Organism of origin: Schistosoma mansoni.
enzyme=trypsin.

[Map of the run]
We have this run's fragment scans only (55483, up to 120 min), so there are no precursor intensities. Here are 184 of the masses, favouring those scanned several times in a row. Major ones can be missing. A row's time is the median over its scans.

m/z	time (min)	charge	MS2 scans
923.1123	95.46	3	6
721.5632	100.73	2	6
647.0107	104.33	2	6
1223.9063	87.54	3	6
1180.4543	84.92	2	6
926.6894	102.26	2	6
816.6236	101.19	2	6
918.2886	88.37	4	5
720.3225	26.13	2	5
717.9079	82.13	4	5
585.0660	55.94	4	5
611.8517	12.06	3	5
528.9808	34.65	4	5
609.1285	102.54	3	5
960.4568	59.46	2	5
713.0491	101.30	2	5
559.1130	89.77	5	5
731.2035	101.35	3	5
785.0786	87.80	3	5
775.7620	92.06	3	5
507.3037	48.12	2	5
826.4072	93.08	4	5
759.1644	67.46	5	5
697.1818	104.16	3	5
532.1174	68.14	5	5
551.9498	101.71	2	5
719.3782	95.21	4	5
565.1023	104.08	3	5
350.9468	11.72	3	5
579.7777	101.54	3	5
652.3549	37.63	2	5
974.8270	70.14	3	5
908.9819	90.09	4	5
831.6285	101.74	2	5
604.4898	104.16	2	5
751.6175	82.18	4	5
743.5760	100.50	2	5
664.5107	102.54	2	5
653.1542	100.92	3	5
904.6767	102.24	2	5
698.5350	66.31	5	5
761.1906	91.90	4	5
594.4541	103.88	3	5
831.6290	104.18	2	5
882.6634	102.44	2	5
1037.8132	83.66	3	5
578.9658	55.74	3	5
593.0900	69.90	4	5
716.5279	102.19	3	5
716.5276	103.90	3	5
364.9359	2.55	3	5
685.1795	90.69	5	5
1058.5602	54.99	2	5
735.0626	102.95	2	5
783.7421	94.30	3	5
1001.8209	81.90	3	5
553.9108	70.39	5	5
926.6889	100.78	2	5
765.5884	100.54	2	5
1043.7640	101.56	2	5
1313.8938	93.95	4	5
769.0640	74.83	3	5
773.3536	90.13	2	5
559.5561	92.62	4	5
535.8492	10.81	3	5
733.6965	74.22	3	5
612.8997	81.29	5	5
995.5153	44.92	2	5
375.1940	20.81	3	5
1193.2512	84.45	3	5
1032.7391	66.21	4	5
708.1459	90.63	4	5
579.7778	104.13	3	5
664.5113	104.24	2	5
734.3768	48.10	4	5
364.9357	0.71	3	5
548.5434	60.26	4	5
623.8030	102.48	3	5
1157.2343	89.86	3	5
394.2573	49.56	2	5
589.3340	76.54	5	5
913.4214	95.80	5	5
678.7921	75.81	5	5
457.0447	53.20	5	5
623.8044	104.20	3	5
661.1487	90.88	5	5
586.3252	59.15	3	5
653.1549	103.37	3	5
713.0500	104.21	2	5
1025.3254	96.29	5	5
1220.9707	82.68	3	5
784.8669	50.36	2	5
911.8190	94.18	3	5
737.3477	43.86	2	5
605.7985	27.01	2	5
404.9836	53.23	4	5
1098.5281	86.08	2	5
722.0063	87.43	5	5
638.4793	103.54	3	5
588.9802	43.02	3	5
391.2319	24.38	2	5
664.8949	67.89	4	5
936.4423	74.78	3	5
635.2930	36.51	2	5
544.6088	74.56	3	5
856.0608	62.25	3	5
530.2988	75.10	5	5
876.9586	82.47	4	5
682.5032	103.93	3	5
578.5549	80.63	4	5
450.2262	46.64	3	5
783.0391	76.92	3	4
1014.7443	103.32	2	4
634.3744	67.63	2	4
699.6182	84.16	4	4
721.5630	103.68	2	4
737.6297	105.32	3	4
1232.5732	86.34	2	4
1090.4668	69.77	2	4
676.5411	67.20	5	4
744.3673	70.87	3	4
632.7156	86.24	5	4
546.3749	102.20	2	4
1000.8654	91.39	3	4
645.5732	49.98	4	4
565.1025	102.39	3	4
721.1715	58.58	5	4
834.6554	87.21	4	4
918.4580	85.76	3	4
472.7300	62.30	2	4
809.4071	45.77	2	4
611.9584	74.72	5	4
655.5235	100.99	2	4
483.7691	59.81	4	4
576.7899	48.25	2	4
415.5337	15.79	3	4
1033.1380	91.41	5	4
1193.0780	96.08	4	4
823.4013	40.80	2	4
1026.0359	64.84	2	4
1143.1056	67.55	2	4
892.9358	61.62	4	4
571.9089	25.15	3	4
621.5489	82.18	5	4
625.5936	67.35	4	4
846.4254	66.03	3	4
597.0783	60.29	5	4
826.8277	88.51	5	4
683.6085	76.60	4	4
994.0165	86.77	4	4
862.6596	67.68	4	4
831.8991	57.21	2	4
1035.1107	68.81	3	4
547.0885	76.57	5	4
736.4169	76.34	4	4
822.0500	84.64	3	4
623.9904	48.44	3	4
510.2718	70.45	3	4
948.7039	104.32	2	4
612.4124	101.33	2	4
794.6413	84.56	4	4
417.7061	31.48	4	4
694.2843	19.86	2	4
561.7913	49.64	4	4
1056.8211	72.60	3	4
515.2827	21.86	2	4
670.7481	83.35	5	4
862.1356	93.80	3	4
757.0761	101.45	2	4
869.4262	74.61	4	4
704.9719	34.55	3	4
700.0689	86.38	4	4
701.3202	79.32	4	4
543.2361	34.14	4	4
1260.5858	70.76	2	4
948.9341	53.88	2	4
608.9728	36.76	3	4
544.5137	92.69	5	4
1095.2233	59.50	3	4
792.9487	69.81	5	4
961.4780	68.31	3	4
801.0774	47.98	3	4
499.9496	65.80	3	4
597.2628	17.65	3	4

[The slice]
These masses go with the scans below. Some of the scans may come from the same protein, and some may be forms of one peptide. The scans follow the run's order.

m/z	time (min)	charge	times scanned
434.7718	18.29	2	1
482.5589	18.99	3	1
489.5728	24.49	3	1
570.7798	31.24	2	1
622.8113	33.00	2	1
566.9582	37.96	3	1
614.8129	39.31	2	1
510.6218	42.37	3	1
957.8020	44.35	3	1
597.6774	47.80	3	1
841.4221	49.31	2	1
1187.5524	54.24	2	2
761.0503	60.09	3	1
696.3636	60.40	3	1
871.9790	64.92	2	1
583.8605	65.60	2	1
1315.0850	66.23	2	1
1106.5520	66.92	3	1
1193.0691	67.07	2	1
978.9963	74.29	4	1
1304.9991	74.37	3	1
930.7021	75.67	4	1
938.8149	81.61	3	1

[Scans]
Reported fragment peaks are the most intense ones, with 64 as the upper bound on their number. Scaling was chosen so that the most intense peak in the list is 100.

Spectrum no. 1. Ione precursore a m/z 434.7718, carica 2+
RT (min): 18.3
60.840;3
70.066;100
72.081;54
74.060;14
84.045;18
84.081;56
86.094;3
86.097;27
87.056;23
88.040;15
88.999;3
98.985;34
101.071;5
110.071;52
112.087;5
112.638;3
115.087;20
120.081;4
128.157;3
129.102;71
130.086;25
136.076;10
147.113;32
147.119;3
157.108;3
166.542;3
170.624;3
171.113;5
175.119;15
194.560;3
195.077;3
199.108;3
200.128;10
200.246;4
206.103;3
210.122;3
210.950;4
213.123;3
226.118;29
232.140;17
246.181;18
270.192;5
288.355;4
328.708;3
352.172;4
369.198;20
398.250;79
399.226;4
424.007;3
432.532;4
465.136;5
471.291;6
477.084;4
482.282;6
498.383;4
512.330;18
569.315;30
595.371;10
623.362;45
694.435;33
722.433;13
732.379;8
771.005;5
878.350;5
Candidates, best first:
1. RLQPQVK, 0.85
2. other, 0.15
Protein: Nesprin-1 (A0A5K4FED1)
Peak annotations:
  147.113 y1+
  246.181 y2+
  471.291 y4+
  270.192 b2+
  398.250 b3+
  623.362 b5+
  722.433 b6+
  129.102 y1-H2O+
  130.086 y1-NH3+
  595.371 a5+
  694.435 a6+
  70.066 imm(P)
  72.081 imm(V)
  84.045 imm(Q-NH3)
  84.081 imm(K-NH3)
  86.097 imm(L/I)
  101.071 imm(Q)
  112.087 imm(R-NH3)

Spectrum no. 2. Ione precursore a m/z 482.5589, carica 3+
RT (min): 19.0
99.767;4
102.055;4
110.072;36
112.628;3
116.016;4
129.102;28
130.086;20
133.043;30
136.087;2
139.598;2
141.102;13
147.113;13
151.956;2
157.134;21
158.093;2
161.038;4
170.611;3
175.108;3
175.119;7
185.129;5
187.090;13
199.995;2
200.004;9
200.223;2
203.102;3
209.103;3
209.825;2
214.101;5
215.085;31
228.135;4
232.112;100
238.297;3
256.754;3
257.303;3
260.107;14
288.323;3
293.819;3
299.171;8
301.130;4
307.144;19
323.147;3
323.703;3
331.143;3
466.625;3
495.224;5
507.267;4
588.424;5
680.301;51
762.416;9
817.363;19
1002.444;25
Candidates, best first:
1. C(cam)VAINAHGQSTC(cam)K, 0.99
Protein: Nesprin-1 (A0A5K4FED1)
Peak annotations:
  147.113 y1+
  307.144 y2+
  495.224 y4+
  680.301 y6+
  817.363 y7+
  1002.444 y9+
  260.107 b2+
  331.143 b3+
  129.102 y1-H2O+
  130.086 y1-NH3+
  133.043 a1+
  232.112 a2+
  157.134 int(AI-CO)
  185.129 int(AI)
  209.103 int(AH)
  228.135 int(IN)
  299.171 int(AIN)
  323.147 int(NAH)
  110.072 imm(H)

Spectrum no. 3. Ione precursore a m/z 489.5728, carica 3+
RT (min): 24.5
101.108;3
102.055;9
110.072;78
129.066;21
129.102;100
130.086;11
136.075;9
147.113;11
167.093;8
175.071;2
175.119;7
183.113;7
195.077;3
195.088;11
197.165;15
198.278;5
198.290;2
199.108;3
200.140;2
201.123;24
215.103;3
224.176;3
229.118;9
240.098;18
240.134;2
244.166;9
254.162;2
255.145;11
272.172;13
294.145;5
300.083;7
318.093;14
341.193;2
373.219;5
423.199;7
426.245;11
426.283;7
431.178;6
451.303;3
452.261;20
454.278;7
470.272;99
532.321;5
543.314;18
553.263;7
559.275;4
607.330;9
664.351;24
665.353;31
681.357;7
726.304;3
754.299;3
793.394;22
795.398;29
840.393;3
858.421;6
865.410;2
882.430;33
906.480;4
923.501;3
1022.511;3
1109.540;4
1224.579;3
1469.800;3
Candidates, best first:
1. EQVDISNKENYK, 0.90
Protein: Nesprin-1 (A0A5K4FED1)
Peak annotations:
  147.113 y1+
  553.263 y4+
  681.357 y5+
  795.398 y6+
  882.430 y7+
  129.102 y1-H2O+
  130.086 y1-NH3+
  865.410 y7-NH3+
  240.098 b2-H2O+
  102.055 a1+
  101.108 imm(K)
  136.075 imm(Y)
Likely also present: KIDSDLEGHPTPR (3+, m/z 488.92): y1+ 175.119, y2+ 272.172, y3+ 373.219, y4+ 470.272, b5+ 559.275, y5+ 607.330, y6+ 664.351, y7+ 793.394, b8+ 858.421, y8+ 906.480

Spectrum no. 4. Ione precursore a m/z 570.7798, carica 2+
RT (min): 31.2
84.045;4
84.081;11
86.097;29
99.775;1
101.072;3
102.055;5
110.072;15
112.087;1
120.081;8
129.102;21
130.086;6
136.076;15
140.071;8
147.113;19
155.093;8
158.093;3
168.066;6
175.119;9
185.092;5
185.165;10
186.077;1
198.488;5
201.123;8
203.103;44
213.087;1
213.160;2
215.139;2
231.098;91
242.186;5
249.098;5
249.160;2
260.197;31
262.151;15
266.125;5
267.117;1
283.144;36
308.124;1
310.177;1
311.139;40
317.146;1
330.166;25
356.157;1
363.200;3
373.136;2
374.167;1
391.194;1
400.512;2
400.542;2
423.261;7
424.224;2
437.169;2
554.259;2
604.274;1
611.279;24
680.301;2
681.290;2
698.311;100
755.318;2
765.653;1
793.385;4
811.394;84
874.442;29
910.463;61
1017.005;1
Candidates, best first:
1. TEVISGYESR, 0.99
Protein: Nesprin-1 (A0A5K4FED1)
Peak annotations:
  175.119 y1+
  262.151 y2+
  391.194 y3+
  554.259 y4+
  611.279 y5+
  698.311 y6+
  811.394 y7+
  910.463 y8+
  231.098 b2+
  330.166 b3+
  158.093 y1-NH3+
  374.167 y3-NH3+
  680.301 y6-H2O+
  681.290 y6-NH3+
  793.385 y7-H2O+
  213.087 b2-H2O+
  203.103 a2+
  185.165 int(VI-CO)
  201.123 int(IS)
  213.160 int(VI)
  308.124 int(SGY)
  437.169 int(SGYE)
  84.045 imm(E-H2O)
  86.097 imm(L/I)
  102.055 imm(E)
  112.087 imm(R-NH3)
  136.076 imm(Y)

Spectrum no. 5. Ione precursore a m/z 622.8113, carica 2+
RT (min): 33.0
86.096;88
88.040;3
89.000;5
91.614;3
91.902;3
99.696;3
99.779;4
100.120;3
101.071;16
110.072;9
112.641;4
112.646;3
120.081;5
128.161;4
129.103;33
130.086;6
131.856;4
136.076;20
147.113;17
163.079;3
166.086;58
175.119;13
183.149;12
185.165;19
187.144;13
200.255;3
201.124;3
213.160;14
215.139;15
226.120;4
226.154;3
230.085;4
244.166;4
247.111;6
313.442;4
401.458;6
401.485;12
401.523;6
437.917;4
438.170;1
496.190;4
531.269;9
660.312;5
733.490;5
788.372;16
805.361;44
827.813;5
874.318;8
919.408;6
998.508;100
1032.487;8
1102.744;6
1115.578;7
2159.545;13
Candidates, best first:
1. VM(ox)PIQEGPAMR, 0.99
Protein: Nesprin-1 (A0A5K4FED1)
Peak annotations:
  175.119 y1+
  531.269 y5+
  660.312 y6+
  788.372 y7+
  998.508 y9+
  247.111 b2+
  226.120 int(GPA)
  86.096 imm(L/I)
  101.071 imm(Q)

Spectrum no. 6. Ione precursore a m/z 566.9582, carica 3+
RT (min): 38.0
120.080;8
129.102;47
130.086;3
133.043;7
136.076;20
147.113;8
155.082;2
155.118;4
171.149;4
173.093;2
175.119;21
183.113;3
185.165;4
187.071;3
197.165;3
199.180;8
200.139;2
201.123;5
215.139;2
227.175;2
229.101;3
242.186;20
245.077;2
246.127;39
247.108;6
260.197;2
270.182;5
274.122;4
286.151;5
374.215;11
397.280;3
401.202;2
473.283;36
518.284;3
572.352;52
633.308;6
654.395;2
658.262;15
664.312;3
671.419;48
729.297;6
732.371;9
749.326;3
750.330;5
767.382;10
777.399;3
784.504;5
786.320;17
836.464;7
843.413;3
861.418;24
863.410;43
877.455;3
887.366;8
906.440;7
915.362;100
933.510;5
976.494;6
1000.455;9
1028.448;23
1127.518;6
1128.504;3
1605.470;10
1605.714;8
Candidates, best first:
1. C(cam)RPEDAGEIVVVAQR, 0.99
Protein: Nesprin-1 (A0A5K4FED1)
Peak annotations:
  175.119 y1+
  374.215 y3+
  473.283 y4+
  572.352 y5+
  671.419 y6+
  784.504 y7+
  658.262 b5+
  729.297 b6+
  786.320 b7+
  915.362 b8+
  1028.448 b9+
  1127.518 b10+
  286.151 y2-NH3+
  654.395 y6-NH3+
  133.043 a1+
  887.366 a8+
  1000.455 a9+
  187.071 int(DA)
  245.077 int(ED)
  270.182 int(VVA)

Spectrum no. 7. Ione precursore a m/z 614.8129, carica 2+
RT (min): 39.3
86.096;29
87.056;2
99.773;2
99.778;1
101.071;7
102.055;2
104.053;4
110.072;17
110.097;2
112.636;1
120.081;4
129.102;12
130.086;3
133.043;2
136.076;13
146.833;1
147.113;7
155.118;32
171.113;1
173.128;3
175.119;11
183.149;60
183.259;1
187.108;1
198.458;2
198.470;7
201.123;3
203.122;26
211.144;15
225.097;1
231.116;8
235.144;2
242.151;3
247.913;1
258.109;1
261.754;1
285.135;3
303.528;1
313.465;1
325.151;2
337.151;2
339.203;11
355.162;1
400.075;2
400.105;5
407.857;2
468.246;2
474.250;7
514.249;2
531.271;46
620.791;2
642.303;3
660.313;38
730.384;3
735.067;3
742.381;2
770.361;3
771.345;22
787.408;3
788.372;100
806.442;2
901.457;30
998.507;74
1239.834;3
Compared with scan 5, this peptide measures about 16.00 Da lighter. Shared peaks include scan 5's y1+, y5+, y6+, y7+ and y9+. Shifted by that mass: scan 5's b2+ to 231.116.
Candidates, best first:
1. VMPIQEGPAMR, 0.99
Protein: Nesprin-1 (A0A5K4FED1)
Peak annotations:
  175.119 y1+
  474.250 y4+
  531.271 y5+
  660.313 y6+
  788.372 y7+
  901.457 y8+
  998.507 y9+
  231.116 b2+
  514.249 y5-NH3+
  642.303 y6-H2O+
  770.361 y7-H2O+
  771.345 y7-NH3+
  203.122 a2+
  183.149 int(PI-CO)
  211.144 int(PI)
  242.151 int(IQ)
  258.109 int(QE)
  339.203 int(PIQ)
  355.162 int(EGPA)
  468.246 int(PIQE)
  86.096 imm(L/I)
  101.071 imm(Q)
  102.055 imm(E)
  104.053 imm(M)

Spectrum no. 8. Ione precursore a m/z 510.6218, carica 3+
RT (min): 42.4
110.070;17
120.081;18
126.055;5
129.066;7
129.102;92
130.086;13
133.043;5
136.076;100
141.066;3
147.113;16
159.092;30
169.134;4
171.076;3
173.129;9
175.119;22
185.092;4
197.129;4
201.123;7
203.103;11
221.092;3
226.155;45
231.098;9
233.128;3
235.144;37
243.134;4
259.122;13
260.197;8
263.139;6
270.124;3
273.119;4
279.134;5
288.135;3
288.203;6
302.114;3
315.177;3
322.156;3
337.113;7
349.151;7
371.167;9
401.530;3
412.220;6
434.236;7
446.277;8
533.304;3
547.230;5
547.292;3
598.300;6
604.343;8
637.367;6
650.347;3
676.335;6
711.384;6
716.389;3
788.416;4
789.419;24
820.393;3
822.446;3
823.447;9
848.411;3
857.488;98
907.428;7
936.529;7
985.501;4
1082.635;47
Candidates, best first:
1. VYGQPKPSVQWLK, 0.99
Protein: Nesprin-1 (A0A5K4FED1)
Peak annotations:
  147.113 y1+
  260.197 y2+
  446.277 y3+
  857.488 y7+
  1082.635 y9+
  263.139 b2+
  129.102 y1-H2O+
  130.086 y1-NH3+
  533.304 y9-NH3++
  235.144 a2+
  185.092 int(PS)
  221.092 int(YG)
  226.155 int(PK)
  349.151 int(YGQ)
  412.220 int(PSVQ)
  598.300 int(PSVQW)
  637.367 int(PKPSVQ)
  711.384 int(PSVQWL)
  136.076 imm(Y)
  159.092 imm(W)

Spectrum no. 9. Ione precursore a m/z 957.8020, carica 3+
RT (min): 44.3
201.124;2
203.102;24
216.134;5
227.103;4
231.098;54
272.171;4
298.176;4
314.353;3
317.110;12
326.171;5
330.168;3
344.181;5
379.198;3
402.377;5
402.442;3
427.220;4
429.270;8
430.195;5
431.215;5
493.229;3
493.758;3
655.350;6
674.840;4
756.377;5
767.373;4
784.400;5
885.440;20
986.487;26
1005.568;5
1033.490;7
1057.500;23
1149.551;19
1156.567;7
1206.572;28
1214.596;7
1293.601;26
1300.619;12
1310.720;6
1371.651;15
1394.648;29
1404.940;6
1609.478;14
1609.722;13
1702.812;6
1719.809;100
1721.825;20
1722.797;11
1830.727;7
Candidates, best first:
1. TELTTDIYSKPEVTSGYTTETEHIR, 0.90
Protein: Nesprin-1 (A0A5K4FED1)
Peak annotations:
  655.350 y5+
  784.400 y6+
  885.440 y7+
  986.487 y8+
  1149.551 y9+
  1206.572 y10+
  1293.601 y11+
  1394.648 y12+
  1719.809 y15+
  231.098 b2+
  344.181 b3+
  767.373 y6-NH3+
  326.171 b3-H2O+
  427.220 b4-H2O+
  756.377 b7-H2O+
  203.102 a2+
  201.124 int(VT)
  216.134 int(SK)
  227.103 int(PE)
  379.198 int(YSK)
  431.215 int(LTTD)
  493.229 int(TDIY)

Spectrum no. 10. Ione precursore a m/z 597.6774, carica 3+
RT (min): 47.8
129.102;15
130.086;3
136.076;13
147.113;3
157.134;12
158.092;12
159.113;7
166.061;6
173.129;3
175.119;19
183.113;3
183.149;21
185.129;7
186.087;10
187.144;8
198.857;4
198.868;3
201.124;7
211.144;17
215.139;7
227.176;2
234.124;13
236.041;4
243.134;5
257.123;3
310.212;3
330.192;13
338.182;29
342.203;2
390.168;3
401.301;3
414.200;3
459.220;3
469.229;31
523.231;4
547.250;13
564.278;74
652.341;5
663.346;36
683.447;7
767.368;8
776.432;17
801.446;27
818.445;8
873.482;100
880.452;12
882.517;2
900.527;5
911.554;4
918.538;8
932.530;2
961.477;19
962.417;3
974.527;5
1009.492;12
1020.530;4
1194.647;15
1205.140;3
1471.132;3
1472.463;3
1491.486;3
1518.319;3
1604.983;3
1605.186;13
Candidates, best first:
1. HPIKLEVTPIVPEYR, 0.99
Protein: Nesprin-1 (A0A5K4FED1)
Peak annotations:
  175.119 y1+
  338.182 y2+
  564.278 y4+
  663.346 y5+
  776.432 y6+
  873.482 y7+
  974.527 y8+
  918.538 b8+
  158.092 y1-NH3+
  547.250 y4-NH3+
  330.192 b3-H2O+
  900.527 b8-H2O+
  173.129 int(VT-CO)
  183.113 int(VT-H2O)
  183.149 int(PI-CO)
  201.124 int(VT)
  211.144 int(PI)
  215.139 int(LE-CO)
  243.134 int(LE)
  310.212 int(PIV)
  342.203 int(LEV)
  390.168 int(PEY)
  136.076 imm(Y)

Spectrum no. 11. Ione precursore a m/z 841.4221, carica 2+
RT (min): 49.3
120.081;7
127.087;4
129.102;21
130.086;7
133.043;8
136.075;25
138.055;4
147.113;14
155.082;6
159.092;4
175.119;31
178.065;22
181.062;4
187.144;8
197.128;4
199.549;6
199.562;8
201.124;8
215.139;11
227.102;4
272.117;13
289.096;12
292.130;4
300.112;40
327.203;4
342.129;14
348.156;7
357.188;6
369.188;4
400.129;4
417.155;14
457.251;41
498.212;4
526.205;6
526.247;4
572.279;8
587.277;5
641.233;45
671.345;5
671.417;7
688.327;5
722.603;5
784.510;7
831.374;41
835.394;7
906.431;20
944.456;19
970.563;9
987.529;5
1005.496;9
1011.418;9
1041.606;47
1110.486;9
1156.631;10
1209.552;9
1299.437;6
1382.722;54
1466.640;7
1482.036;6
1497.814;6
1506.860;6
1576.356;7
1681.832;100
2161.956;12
Relative to scan 6, this peptide measures about 17.02 Da lighter. Recurring here: scan 6's y1+, y6+ and y7+. Shifted by that mass: scan 6's b5+ to 641.233, b9+ to 1011.418, b10+ to 1110.486.
Candidates, best first:
1. C(pyrocam)RPEDAGEIVVVAQR, 0.75
2. other, 0.25
Protein: Nesprin-1 (A0A5K4FED1), if the peptide is right
Peak annotations:
  175.119 y1+
  671.417 y6+
  784.510 y7+
  970.563 y9+
  1041.606 y10+
  1156.631 y11+
  1382.722 y13+
  300.112 b2+
  526.205 b4+
  641.233 b5+
  1011.418 b9+
  1110.486 b10+
  1209.552 b11+
  357.188 y3-NH3+
  272.117 a2+
  498.212 a4+
  1681.832 precursor+
  342.129 int(PED)

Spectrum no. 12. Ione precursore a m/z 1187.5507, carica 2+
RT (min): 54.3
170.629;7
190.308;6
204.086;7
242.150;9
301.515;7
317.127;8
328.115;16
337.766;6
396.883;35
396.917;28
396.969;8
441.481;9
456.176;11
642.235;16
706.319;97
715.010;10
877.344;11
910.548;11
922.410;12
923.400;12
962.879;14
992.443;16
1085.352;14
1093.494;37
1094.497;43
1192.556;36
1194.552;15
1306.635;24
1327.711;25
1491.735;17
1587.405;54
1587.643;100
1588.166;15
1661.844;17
Candidates, best first:
1. IQPDDQGEWIVTATNPAGSC(cam)SK, 0.90
Protein: Nesprin-1 (A0A5K4FED1)
Peak annotations:
  706.319 y7+
  992.443 y10+
  1093.494 y11+
  1192.556 y12+
  1491.735 y14+
  242.150 b2+
  328.115 int(PDD)
  456.176 int(QPDD)
  642.235 int(PDDQGE)
  1094.497 y11+ isotope

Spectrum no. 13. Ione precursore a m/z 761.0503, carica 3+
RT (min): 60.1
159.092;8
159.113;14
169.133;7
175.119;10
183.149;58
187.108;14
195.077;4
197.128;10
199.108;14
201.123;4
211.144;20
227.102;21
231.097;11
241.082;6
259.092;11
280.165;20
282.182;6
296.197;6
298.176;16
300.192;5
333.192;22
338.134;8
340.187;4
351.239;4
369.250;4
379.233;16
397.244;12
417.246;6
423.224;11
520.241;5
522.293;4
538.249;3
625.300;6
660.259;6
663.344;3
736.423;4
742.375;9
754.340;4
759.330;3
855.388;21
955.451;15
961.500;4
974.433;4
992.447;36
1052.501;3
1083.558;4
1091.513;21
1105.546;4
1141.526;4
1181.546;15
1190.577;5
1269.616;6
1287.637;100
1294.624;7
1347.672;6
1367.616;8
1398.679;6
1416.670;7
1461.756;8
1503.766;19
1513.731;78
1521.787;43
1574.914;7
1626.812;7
Candidates, best first:
1. EEPISVLPEPVVHTEYEWK, 0.99
Protein: Nesprin-1 (A0A5K4FED1)
Peak annotations:
  333.192 y2+
  625.300 y4+
  754.340 y5+
  855.388 y6+
  992.447 y7+
  1091.513 y8+
  1190.577 y9+
  1287.637 y10+
  1416.670 y11+
  1513.731 y12+
  1626.812 y13+
  259.092 b2+
  974.433 y7-H2O+
  1269.616 y10-H2O+
  1398.679 y11-H2O+
  241.082 b2-H2O+
  338.134 b3-H2O+
  538.249 b5-H2O+
  231.097 a2+
  159.113 int(SV-CO)
  169.133 int(PV-CO)
  183.149 int(PI-CO)
  187.108 int(SV)
  197.128 int(PV)
  199.108 int(EP-CO)
  201.123 int(IS)
  211.144 int(PI)
  227.102 int(EP)
  280.165 int(PIS-H2O)
  282.182 int(ISV-H2O)
  296.197 int(PVV)
  298.176 int(PIS)
  300.192 int(ISV)
  340.187 int(EPI)
  397.244 int(PISV)
  423.224 int(PEPV)
  522.293 int(PEPVV)
  663.344 int(PVVHTE)
  159.092 imm(W)

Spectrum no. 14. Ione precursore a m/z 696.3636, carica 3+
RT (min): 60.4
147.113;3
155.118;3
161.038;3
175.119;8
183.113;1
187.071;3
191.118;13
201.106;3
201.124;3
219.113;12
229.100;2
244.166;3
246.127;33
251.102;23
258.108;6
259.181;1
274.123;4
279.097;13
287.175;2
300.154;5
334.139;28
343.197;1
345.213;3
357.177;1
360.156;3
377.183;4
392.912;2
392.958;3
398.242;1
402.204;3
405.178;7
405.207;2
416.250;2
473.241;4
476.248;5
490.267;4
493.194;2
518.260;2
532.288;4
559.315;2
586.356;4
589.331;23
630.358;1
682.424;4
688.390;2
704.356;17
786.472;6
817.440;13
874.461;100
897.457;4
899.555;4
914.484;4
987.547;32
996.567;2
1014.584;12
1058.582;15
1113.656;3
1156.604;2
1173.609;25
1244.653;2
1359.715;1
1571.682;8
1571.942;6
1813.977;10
Candidates, best first:
1. C(cam)ISSGLLTVLEPERPYPR, 0.70
2. other, 0.30
Protein: Nesprin-1 (A0A5K4FED1), if the peptide is right
Peak annotations:
  175.119 y1+
  532.288 y4+
  688.390 y5+
  817.440 y6+
  914.484 y7+
  1156.604 y9+
  1813.977 y16+
  274.123 b2+
  1173.609 b11+
  897.457 y7-NH3+
  246.127 a2+

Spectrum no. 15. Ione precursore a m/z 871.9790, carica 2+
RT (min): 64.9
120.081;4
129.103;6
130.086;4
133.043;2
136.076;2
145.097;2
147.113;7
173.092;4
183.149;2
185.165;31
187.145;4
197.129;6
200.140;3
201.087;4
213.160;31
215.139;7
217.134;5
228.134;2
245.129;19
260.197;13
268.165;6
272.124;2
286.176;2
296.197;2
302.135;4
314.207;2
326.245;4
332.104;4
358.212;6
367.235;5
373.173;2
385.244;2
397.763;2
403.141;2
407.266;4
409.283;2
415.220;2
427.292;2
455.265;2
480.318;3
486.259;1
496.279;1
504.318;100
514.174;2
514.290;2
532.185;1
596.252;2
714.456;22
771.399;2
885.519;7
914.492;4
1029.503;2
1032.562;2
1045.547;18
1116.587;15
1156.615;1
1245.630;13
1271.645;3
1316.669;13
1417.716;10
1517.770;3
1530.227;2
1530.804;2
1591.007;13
Candidates, best first:
1. LVLTAEAC(cam)GNPIPFIK, 0.99
Protein: Nesprin-1 (A0A5K4FED1)
Peak annotations:
  147.113 y1+
  260.197 y2+
  407.266 y3+
  504.318 y4+
  714.456 y6+
  885.519 y8+
  1045.547 y9+
  1116.587 y10+
  1245.630 y11+
  1316.669 y12+
  1417.716 y13+
  1530.804 y14+
  213.160 b2+
  326.245 b3+
  427.292 b4+
  1029.503 b10+
  129.103 y1-H2O+
  130.086 y1-NH3+
  409.283 b4-H2O+
  480.318 b5-H2O+
  185.165 a2+
  145.097 int(TA-CO)
  173.092 int(TA)
  187.145 int(LT-CO)
  197.129 int(LT-H2O)
  201.087 int(AE)
  215.139 int(LT)
  217.134 int(PF-CO)
  245.129 int(PF)
  268.165 int(LTA-H2O)
  272.124 int(AEA)
  286.176 int(LTA)
  296.197 int(VLT-H2O)
  302.135 int(TAE)
  314.207 int(VLT)
  332.104 int(C(cam)GN)
  358.212 int(IPF)
  373.173 int(TAEA)
  385.244 int(VLTA)
  403.141 int(AC(cam)GN)
  415.220 int(LTAE)
  455.265 int(PIPF)
  120.081 imm(F)
  133.043 imm(C(cam))

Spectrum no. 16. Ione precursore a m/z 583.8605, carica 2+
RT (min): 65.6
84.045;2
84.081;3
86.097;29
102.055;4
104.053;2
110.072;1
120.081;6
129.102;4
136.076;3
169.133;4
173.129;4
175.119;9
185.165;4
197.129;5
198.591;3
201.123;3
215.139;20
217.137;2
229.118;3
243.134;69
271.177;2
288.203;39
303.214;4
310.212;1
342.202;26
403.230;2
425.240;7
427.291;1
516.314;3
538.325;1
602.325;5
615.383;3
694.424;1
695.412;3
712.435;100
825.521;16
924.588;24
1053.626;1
Candidates, best first:
1. LEVIPVIDLR, 0.99
Protein: Nesprin-1 (A0A5K4FED1)
Peak annotations:
  175.119 y1+
  288.203 y2+
  403.230 y3+
  516.314 y4+
  615.383 y5+
  712.435 y6+
  825.521 y7+
  924.588 y8+
  1053.626 y9+
  243.134 b2+
  342.202 b3+
  271.177 y2-NH3+
  694.424 y6-H2O+
  695.412 y6-NH3+
  215.139 a2+
  169.133 int(PV-CO)
  197.129 int(PV)
  201.123 int(EV-CO)
  229.118 int(EV)
  310.212 int(VIP)
  425.240 int(PVID)
  538.325 int(PVIDL)
  84.045 imm(E-H2O)
  86.097 imm(L/I)
  102.055 imm(E)

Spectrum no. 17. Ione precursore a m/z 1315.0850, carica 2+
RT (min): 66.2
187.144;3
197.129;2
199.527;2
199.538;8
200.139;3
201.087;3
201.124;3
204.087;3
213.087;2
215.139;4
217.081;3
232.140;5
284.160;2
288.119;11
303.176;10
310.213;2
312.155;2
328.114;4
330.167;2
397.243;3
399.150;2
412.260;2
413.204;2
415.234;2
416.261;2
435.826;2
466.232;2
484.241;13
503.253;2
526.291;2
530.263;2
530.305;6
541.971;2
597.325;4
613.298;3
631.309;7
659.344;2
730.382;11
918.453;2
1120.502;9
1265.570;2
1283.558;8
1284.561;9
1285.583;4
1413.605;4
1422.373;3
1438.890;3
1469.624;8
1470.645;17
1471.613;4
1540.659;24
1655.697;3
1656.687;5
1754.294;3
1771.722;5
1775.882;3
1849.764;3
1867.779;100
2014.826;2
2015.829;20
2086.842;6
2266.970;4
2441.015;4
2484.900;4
Candidates, best first:
1. LTLSEAFPDDAGEYTC(cam)EAENIAGR, 0.99
Protein: Nesprin-1 (A0A5K4FED1)
Peak annotations:
  232.140 y2+
  303.176 y3+
  416.261 y4+
  530.305 y5+
  659.344 y6+
  730.382 y7+
  1120.502 y10+
  1283.558 y11+
  1469.624 y13+
  1540.659 y14+
  1655.697 y15+
  1867.779 y17+
  2014.826 y18+
  215.139 b2+
  1265.570 y11-H2O+
  1849.764 y17-H2O+
  197.129 b2-H2O+
  310.213 b3-H2O+
  397.243 b4-H2O+
  526.291 b5-H2O+
  597.325 b6-H2O+
  187.144 a2+
  201.087 int(EA)
  201.124 int(LS)
  213.087 int(PD)
  217.081 int(SE)
  288.119 int(SEA)
  312.155 int(LSE-H2O)
  328.114 int(PDD)
  330.167 int(LSE)
  399.150 int(PDDA)
  1284.561 y11+ isotope
  1656.687 y15+ isotope

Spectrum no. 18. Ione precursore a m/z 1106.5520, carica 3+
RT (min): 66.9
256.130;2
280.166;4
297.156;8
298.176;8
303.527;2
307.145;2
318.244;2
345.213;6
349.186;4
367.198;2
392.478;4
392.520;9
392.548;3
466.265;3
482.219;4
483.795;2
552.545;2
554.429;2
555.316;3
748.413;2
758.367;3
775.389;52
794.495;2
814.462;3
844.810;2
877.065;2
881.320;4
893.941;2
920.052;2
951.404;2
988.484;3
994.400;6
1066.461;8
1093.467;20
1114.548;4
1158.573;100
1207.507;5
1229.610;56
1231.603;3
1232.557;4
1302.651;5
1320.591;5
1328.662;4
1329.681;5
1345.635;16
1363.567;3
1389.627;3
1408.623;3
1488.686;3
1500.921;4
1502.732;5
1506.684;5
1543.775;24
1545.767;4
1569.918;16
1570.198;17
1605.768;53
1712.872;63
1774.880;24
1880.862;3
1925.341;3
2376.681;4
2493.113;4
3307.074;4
Candidates, best first:
1. NPAGEDHC(cam)IVNLSVVPLSSVAPTGQPPVFC(cam)R, 0.90
Protein: Nesprin-1 (A0A5K4FED1)
Peak annotations:
  482.219 y3+
  775.389 y6+
  1158.573 y10+
  1229.610 y11+
  1328.662 y12+
  1502.732 y14+
  1712.872 y16+
  881.320 b8+
  994.400 b9+
  1093.467 b10+
  1207.507 b11+
  1320.591 b12+
  1506.684 b14+
  1605.768 b15+
  758.367 y6-NH3+
  1389.627 b13-H2O+
  1488.686 b14-H2O+
  256.130 int(PTG)
  280.166 int(PLS-H2O)
  298.176 int(PLS)

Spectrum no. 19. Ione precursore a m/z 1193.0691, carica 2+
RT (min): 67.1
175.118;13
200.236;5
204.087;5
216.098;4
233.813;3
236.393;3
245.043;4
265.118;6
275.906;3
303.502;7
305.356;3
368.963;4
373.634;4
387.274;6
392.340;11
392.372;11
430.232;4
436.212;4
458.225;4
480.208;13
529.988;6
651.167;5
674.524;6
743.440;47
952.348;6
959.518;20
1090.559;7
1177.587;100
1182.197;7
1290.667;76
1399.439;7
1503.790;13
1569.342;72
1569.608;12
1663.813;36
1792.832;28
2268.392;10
Candidates, best first:
1. YTSQIEC(cam)NVISMTDGE(cam)ILVR, 0.70
2. other, 0.30
Protein: Nesprin-1 (A0A5K4FED1), if the peptide is right
Peak annotations:
  175.118 y1+
  387.274 y3+
  743.440 y6+
  959.518 y8+
  1090.559 y9+
  1177.587 y10+
  1290.667 y11+
  1503.790 y13+
  1663.813 y14+
  1792.832 y15+
  265.118 b2+
  480.208 b4+
  216.098 int(SQ)
  430.232 int(TSQI)
  458.225 int(SQIE)

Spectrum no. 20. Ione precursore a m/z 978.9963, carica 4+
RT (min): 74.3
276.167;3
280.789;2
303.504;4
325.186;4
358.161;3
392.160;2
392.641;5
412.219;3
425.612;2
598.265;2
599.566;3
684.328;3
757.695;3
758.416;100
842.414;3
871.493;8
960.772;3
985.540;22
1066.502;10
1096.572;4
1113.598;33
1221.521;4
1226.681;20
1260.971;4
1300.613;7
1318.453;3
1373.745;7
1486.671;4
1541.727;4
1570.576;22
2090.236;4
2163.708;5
Candidates, best first:
1. GLPLNSLNWYHNGMIVYNNPNQFIQNIPNTGITR, 0.60
2. other, 0.40
Protein: Nesprin-1 (A0A5K4FED1), if the peptide is right
Peak annotations:
  276.167 y2+
  758.416 y7+
  871.493 y8+
  985.540 y9+
  1113.598 y10+
  1226.681 y11+
  1373.745 y12+
  1096.572 y10-NH3+
  325.186 int(PLN)
  412.219 int(PLNS)

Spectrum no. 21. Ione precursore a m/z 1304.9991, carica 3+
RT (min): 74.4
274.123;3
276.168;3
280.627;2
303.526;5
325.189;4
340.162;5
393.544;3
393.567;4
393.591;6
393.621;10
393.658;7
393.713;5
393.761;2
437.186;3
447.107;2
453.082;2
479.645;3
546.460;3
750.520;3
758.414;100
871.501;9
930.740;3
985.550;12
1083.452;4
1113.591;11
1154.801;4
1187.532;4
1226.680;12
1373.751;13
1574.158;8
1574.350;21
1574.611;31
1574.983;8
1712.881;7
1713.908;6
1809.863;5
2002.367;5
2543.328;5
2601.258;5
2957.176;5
Candidates, best first:
1. GLPLNSLNWYHNGMIVYNNPNQFIQNIPNTGITR, 0.60
2. other, 0.40
Protein: Nesprin-1 (A0A5K4FED1), if the peptide is right
Peak annotations:
  276.168 y2+
  758.414 y7+
  871.501 y8+
  985.550 y9+
  1113.591 y10+
  1226.680 y11+
  1373.751 y12+
  1712.881 y15+
  2601.258 y23-NH3+
  325.189 int(PLN)
  340.162 int(PNQ)

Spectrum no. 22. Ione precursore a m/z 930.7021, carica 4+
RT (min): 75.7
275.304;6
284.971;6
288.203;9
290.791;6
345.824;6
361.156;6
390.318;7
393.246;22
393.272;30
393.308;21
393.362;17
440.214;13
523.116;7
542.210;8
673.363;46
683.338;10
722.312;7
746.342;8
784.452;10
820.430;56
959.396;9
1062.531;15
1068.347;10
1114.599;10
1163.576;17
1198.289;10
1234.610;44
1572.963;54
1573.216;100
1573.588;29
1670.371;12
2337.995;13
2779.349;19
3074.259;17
Candidates, best first:
1. ANVC(cam)SLILDTPVPNIDSGVC(cam)SC(cam)IATNQFGQAELR, 0.60
2. other, 0.40
Protein: Nesprin-1 (A0A5K4FED1), if the peptide is right
Peak annotations:
  288.203 y2+
  673.363 y6+
  820.430 y7+
  1062.531 y9+
  1163.576 y10+
  1234.610 y11+
  361.156 int(C(cam)SL)
  440.214 int(PNID)

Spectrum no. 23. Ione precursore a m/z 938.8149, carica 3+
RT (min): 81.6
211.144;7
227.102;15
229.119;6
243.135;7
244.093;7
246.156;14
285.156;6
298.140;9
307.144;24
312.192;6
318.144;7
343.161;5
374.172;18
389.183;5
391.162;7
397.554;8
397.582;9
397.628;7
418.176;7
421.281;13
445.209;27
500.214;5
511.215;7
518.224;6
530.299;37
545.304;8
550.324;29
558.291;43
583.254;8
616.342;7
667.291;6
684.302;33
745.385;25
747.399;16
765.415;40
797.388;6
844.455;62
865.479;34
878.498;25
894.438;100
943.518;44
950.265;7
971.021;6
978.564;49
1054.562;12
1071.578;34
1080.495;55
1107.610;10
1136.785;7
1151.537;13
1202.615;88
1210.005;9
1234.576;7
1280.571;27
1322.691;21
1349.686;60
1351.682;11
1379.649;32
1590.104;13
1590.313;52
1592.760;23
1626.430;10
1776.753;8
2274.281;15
Candidates, best first:
1. APEFIPPLIESQIVEAGEPITFEC(cam)K, 0.99
Protein: Nesprin-1 (A0A5K4FED1)
Peak annotations:
  307.144 y2+
  583.254 y4+
  684.302 y5+
  797.388 y6+
  894.438 y7+
  1080.495 y9+
  1151.537 y10+
  1280.571 y11+
  1379.649 y12+
  298.140 b3+
  445.209 b4+
  558.291 b5+
  865.479 b8+
  978.564 b9+
  1107.610 b10+
  1322.691 b12+
  418.176 y3-H2O+
  530.299 a5+
  312.192 int(PIT)
  374.172 int(PEF)
  421.281 int(IPPL)
  550.324 int(PPLIE)

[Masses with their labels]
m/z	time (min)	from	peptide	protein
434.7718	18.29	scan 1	RLQPQVK	Nesprin-1 (A0A5K4FED1)
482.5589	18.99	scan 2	C(cam)VAINAHGQSTC(cam)K	Nesprin-1 (A0A5K4FED1)
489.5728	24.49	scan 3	EQVDISNKENYK	Nesprin-1 (A0A5K4FED1)
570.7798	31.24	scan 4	TEVISGYESR	Nesprin-1 (A0A5K4FED1)
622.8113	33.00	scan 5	VM(ox)PIQEGPAMR	Nesprin-1 (A0A5K4FED1)
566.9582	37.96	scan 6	C(cam)RPEDAGEIVVVAQR	Nesprin-1 (A0A5K4FED1)
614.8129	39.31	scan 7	VMPIQEGPAMR	Nesprin-1 (A0A5K4FED1)
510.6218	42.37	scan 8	VYGQPKPSVQWLK	Nesprin-1 (A0A5K4FED1)
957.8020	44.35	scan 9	TELTTDIYSKPEVTSGYTTETEHIR	Nesprin-1 (A0A5K4FED1)
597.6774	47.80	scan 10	HPIKLEVTPIVPEYR	Nesprin-1 (A0A5K4FED1)
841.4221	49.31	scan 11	C(pyrocam)RPEDAGEIVVVAQR (uncertain)	Nesprin-1 (A0A5K4FED1), if the peptide is right
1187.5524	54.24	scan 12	IQPDDQGEWIVTATNPAGSC(cam)SK	Nesprin-1 (A0A5K4FED1)
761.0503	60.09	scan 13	EEPISVLPEPVVHTEYEWK	Nesprin-1 (A0A5K4FED1)
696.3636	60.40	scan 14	C(cam)ISSGLLTVLEPERPYPR (uncertain)	Nesprin-1 (A0A5K4FED1), if the peptide is right
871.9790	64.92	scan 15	LVLTAEAC(cam)GNPIPFIK	Nesprin-1 (A0A5K4FED1)
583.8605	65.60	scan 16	LEVIPVIDLR	Nesprin-1 (A0A5K4FED1)
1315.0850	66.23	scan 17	LTLSEAFPDDAGEYTC(cam)EAENIAGR	Nesprin-1 (A0A5K4FED1)
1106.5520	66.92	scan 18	NPAGEDHC(cam)IVNLSVVPLSSVAPTGQPPVFC(cam)R	Nesprin-1 (A0A5K4FED1)
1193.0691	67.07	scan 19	YTSQIEC(cam)NVISMTDGE(cam)ILVR (uncertain)	Nesprin-1 (A0A5K4FED1), if the peptide is right
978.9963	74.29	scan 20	GLPLNSLNWYHNGMIVYNNPNQFIQNIPNTGITR (uncertain)	Nesprin-1 (A0A5K4FED1), if the peptide is right
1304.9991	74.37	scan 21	GLPLNSLNWYHNGMIVYNNPNQFIQNIPNTGITR (uncertain)	Nesprin-1 (A0A5K4FED1), if the peptide is right
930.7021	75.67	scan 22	ANVC(cam)SLILDTPVPNIDSGVC(cam)SC(cam)IATNQFGQAELR (uncertain)	Nesprin-1 (A0A5K4FED1), if the peptide is right
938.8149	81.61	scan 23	APEFIPPLIESQIVEAGEPITFEC(cam)K	Nesprin-1 (A0A5K4FED1)

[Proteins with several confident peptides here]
- Scans 1, 2, 3, 4, 5, 6, 7, 8, 9, 10, 12, 13, 15, 16, 17, 18 and 23: 16 peptides of Nesprin-1 (A0A5K4FED1). These scans cover residues 2163-2187, 2259-2273, 2321-2330, 2468-2491, 2658-2673, 2826-2847, 2854-2872, 2925-2937, 2979-3009, 3319-3333, 3355-3364, 3382-3392, 3430-3441, 3492-3516, 3568-3580 and 3798-3804 of its 5676 residues. Scans 11, 14, 19, 20, 21 and 22 may belong here too.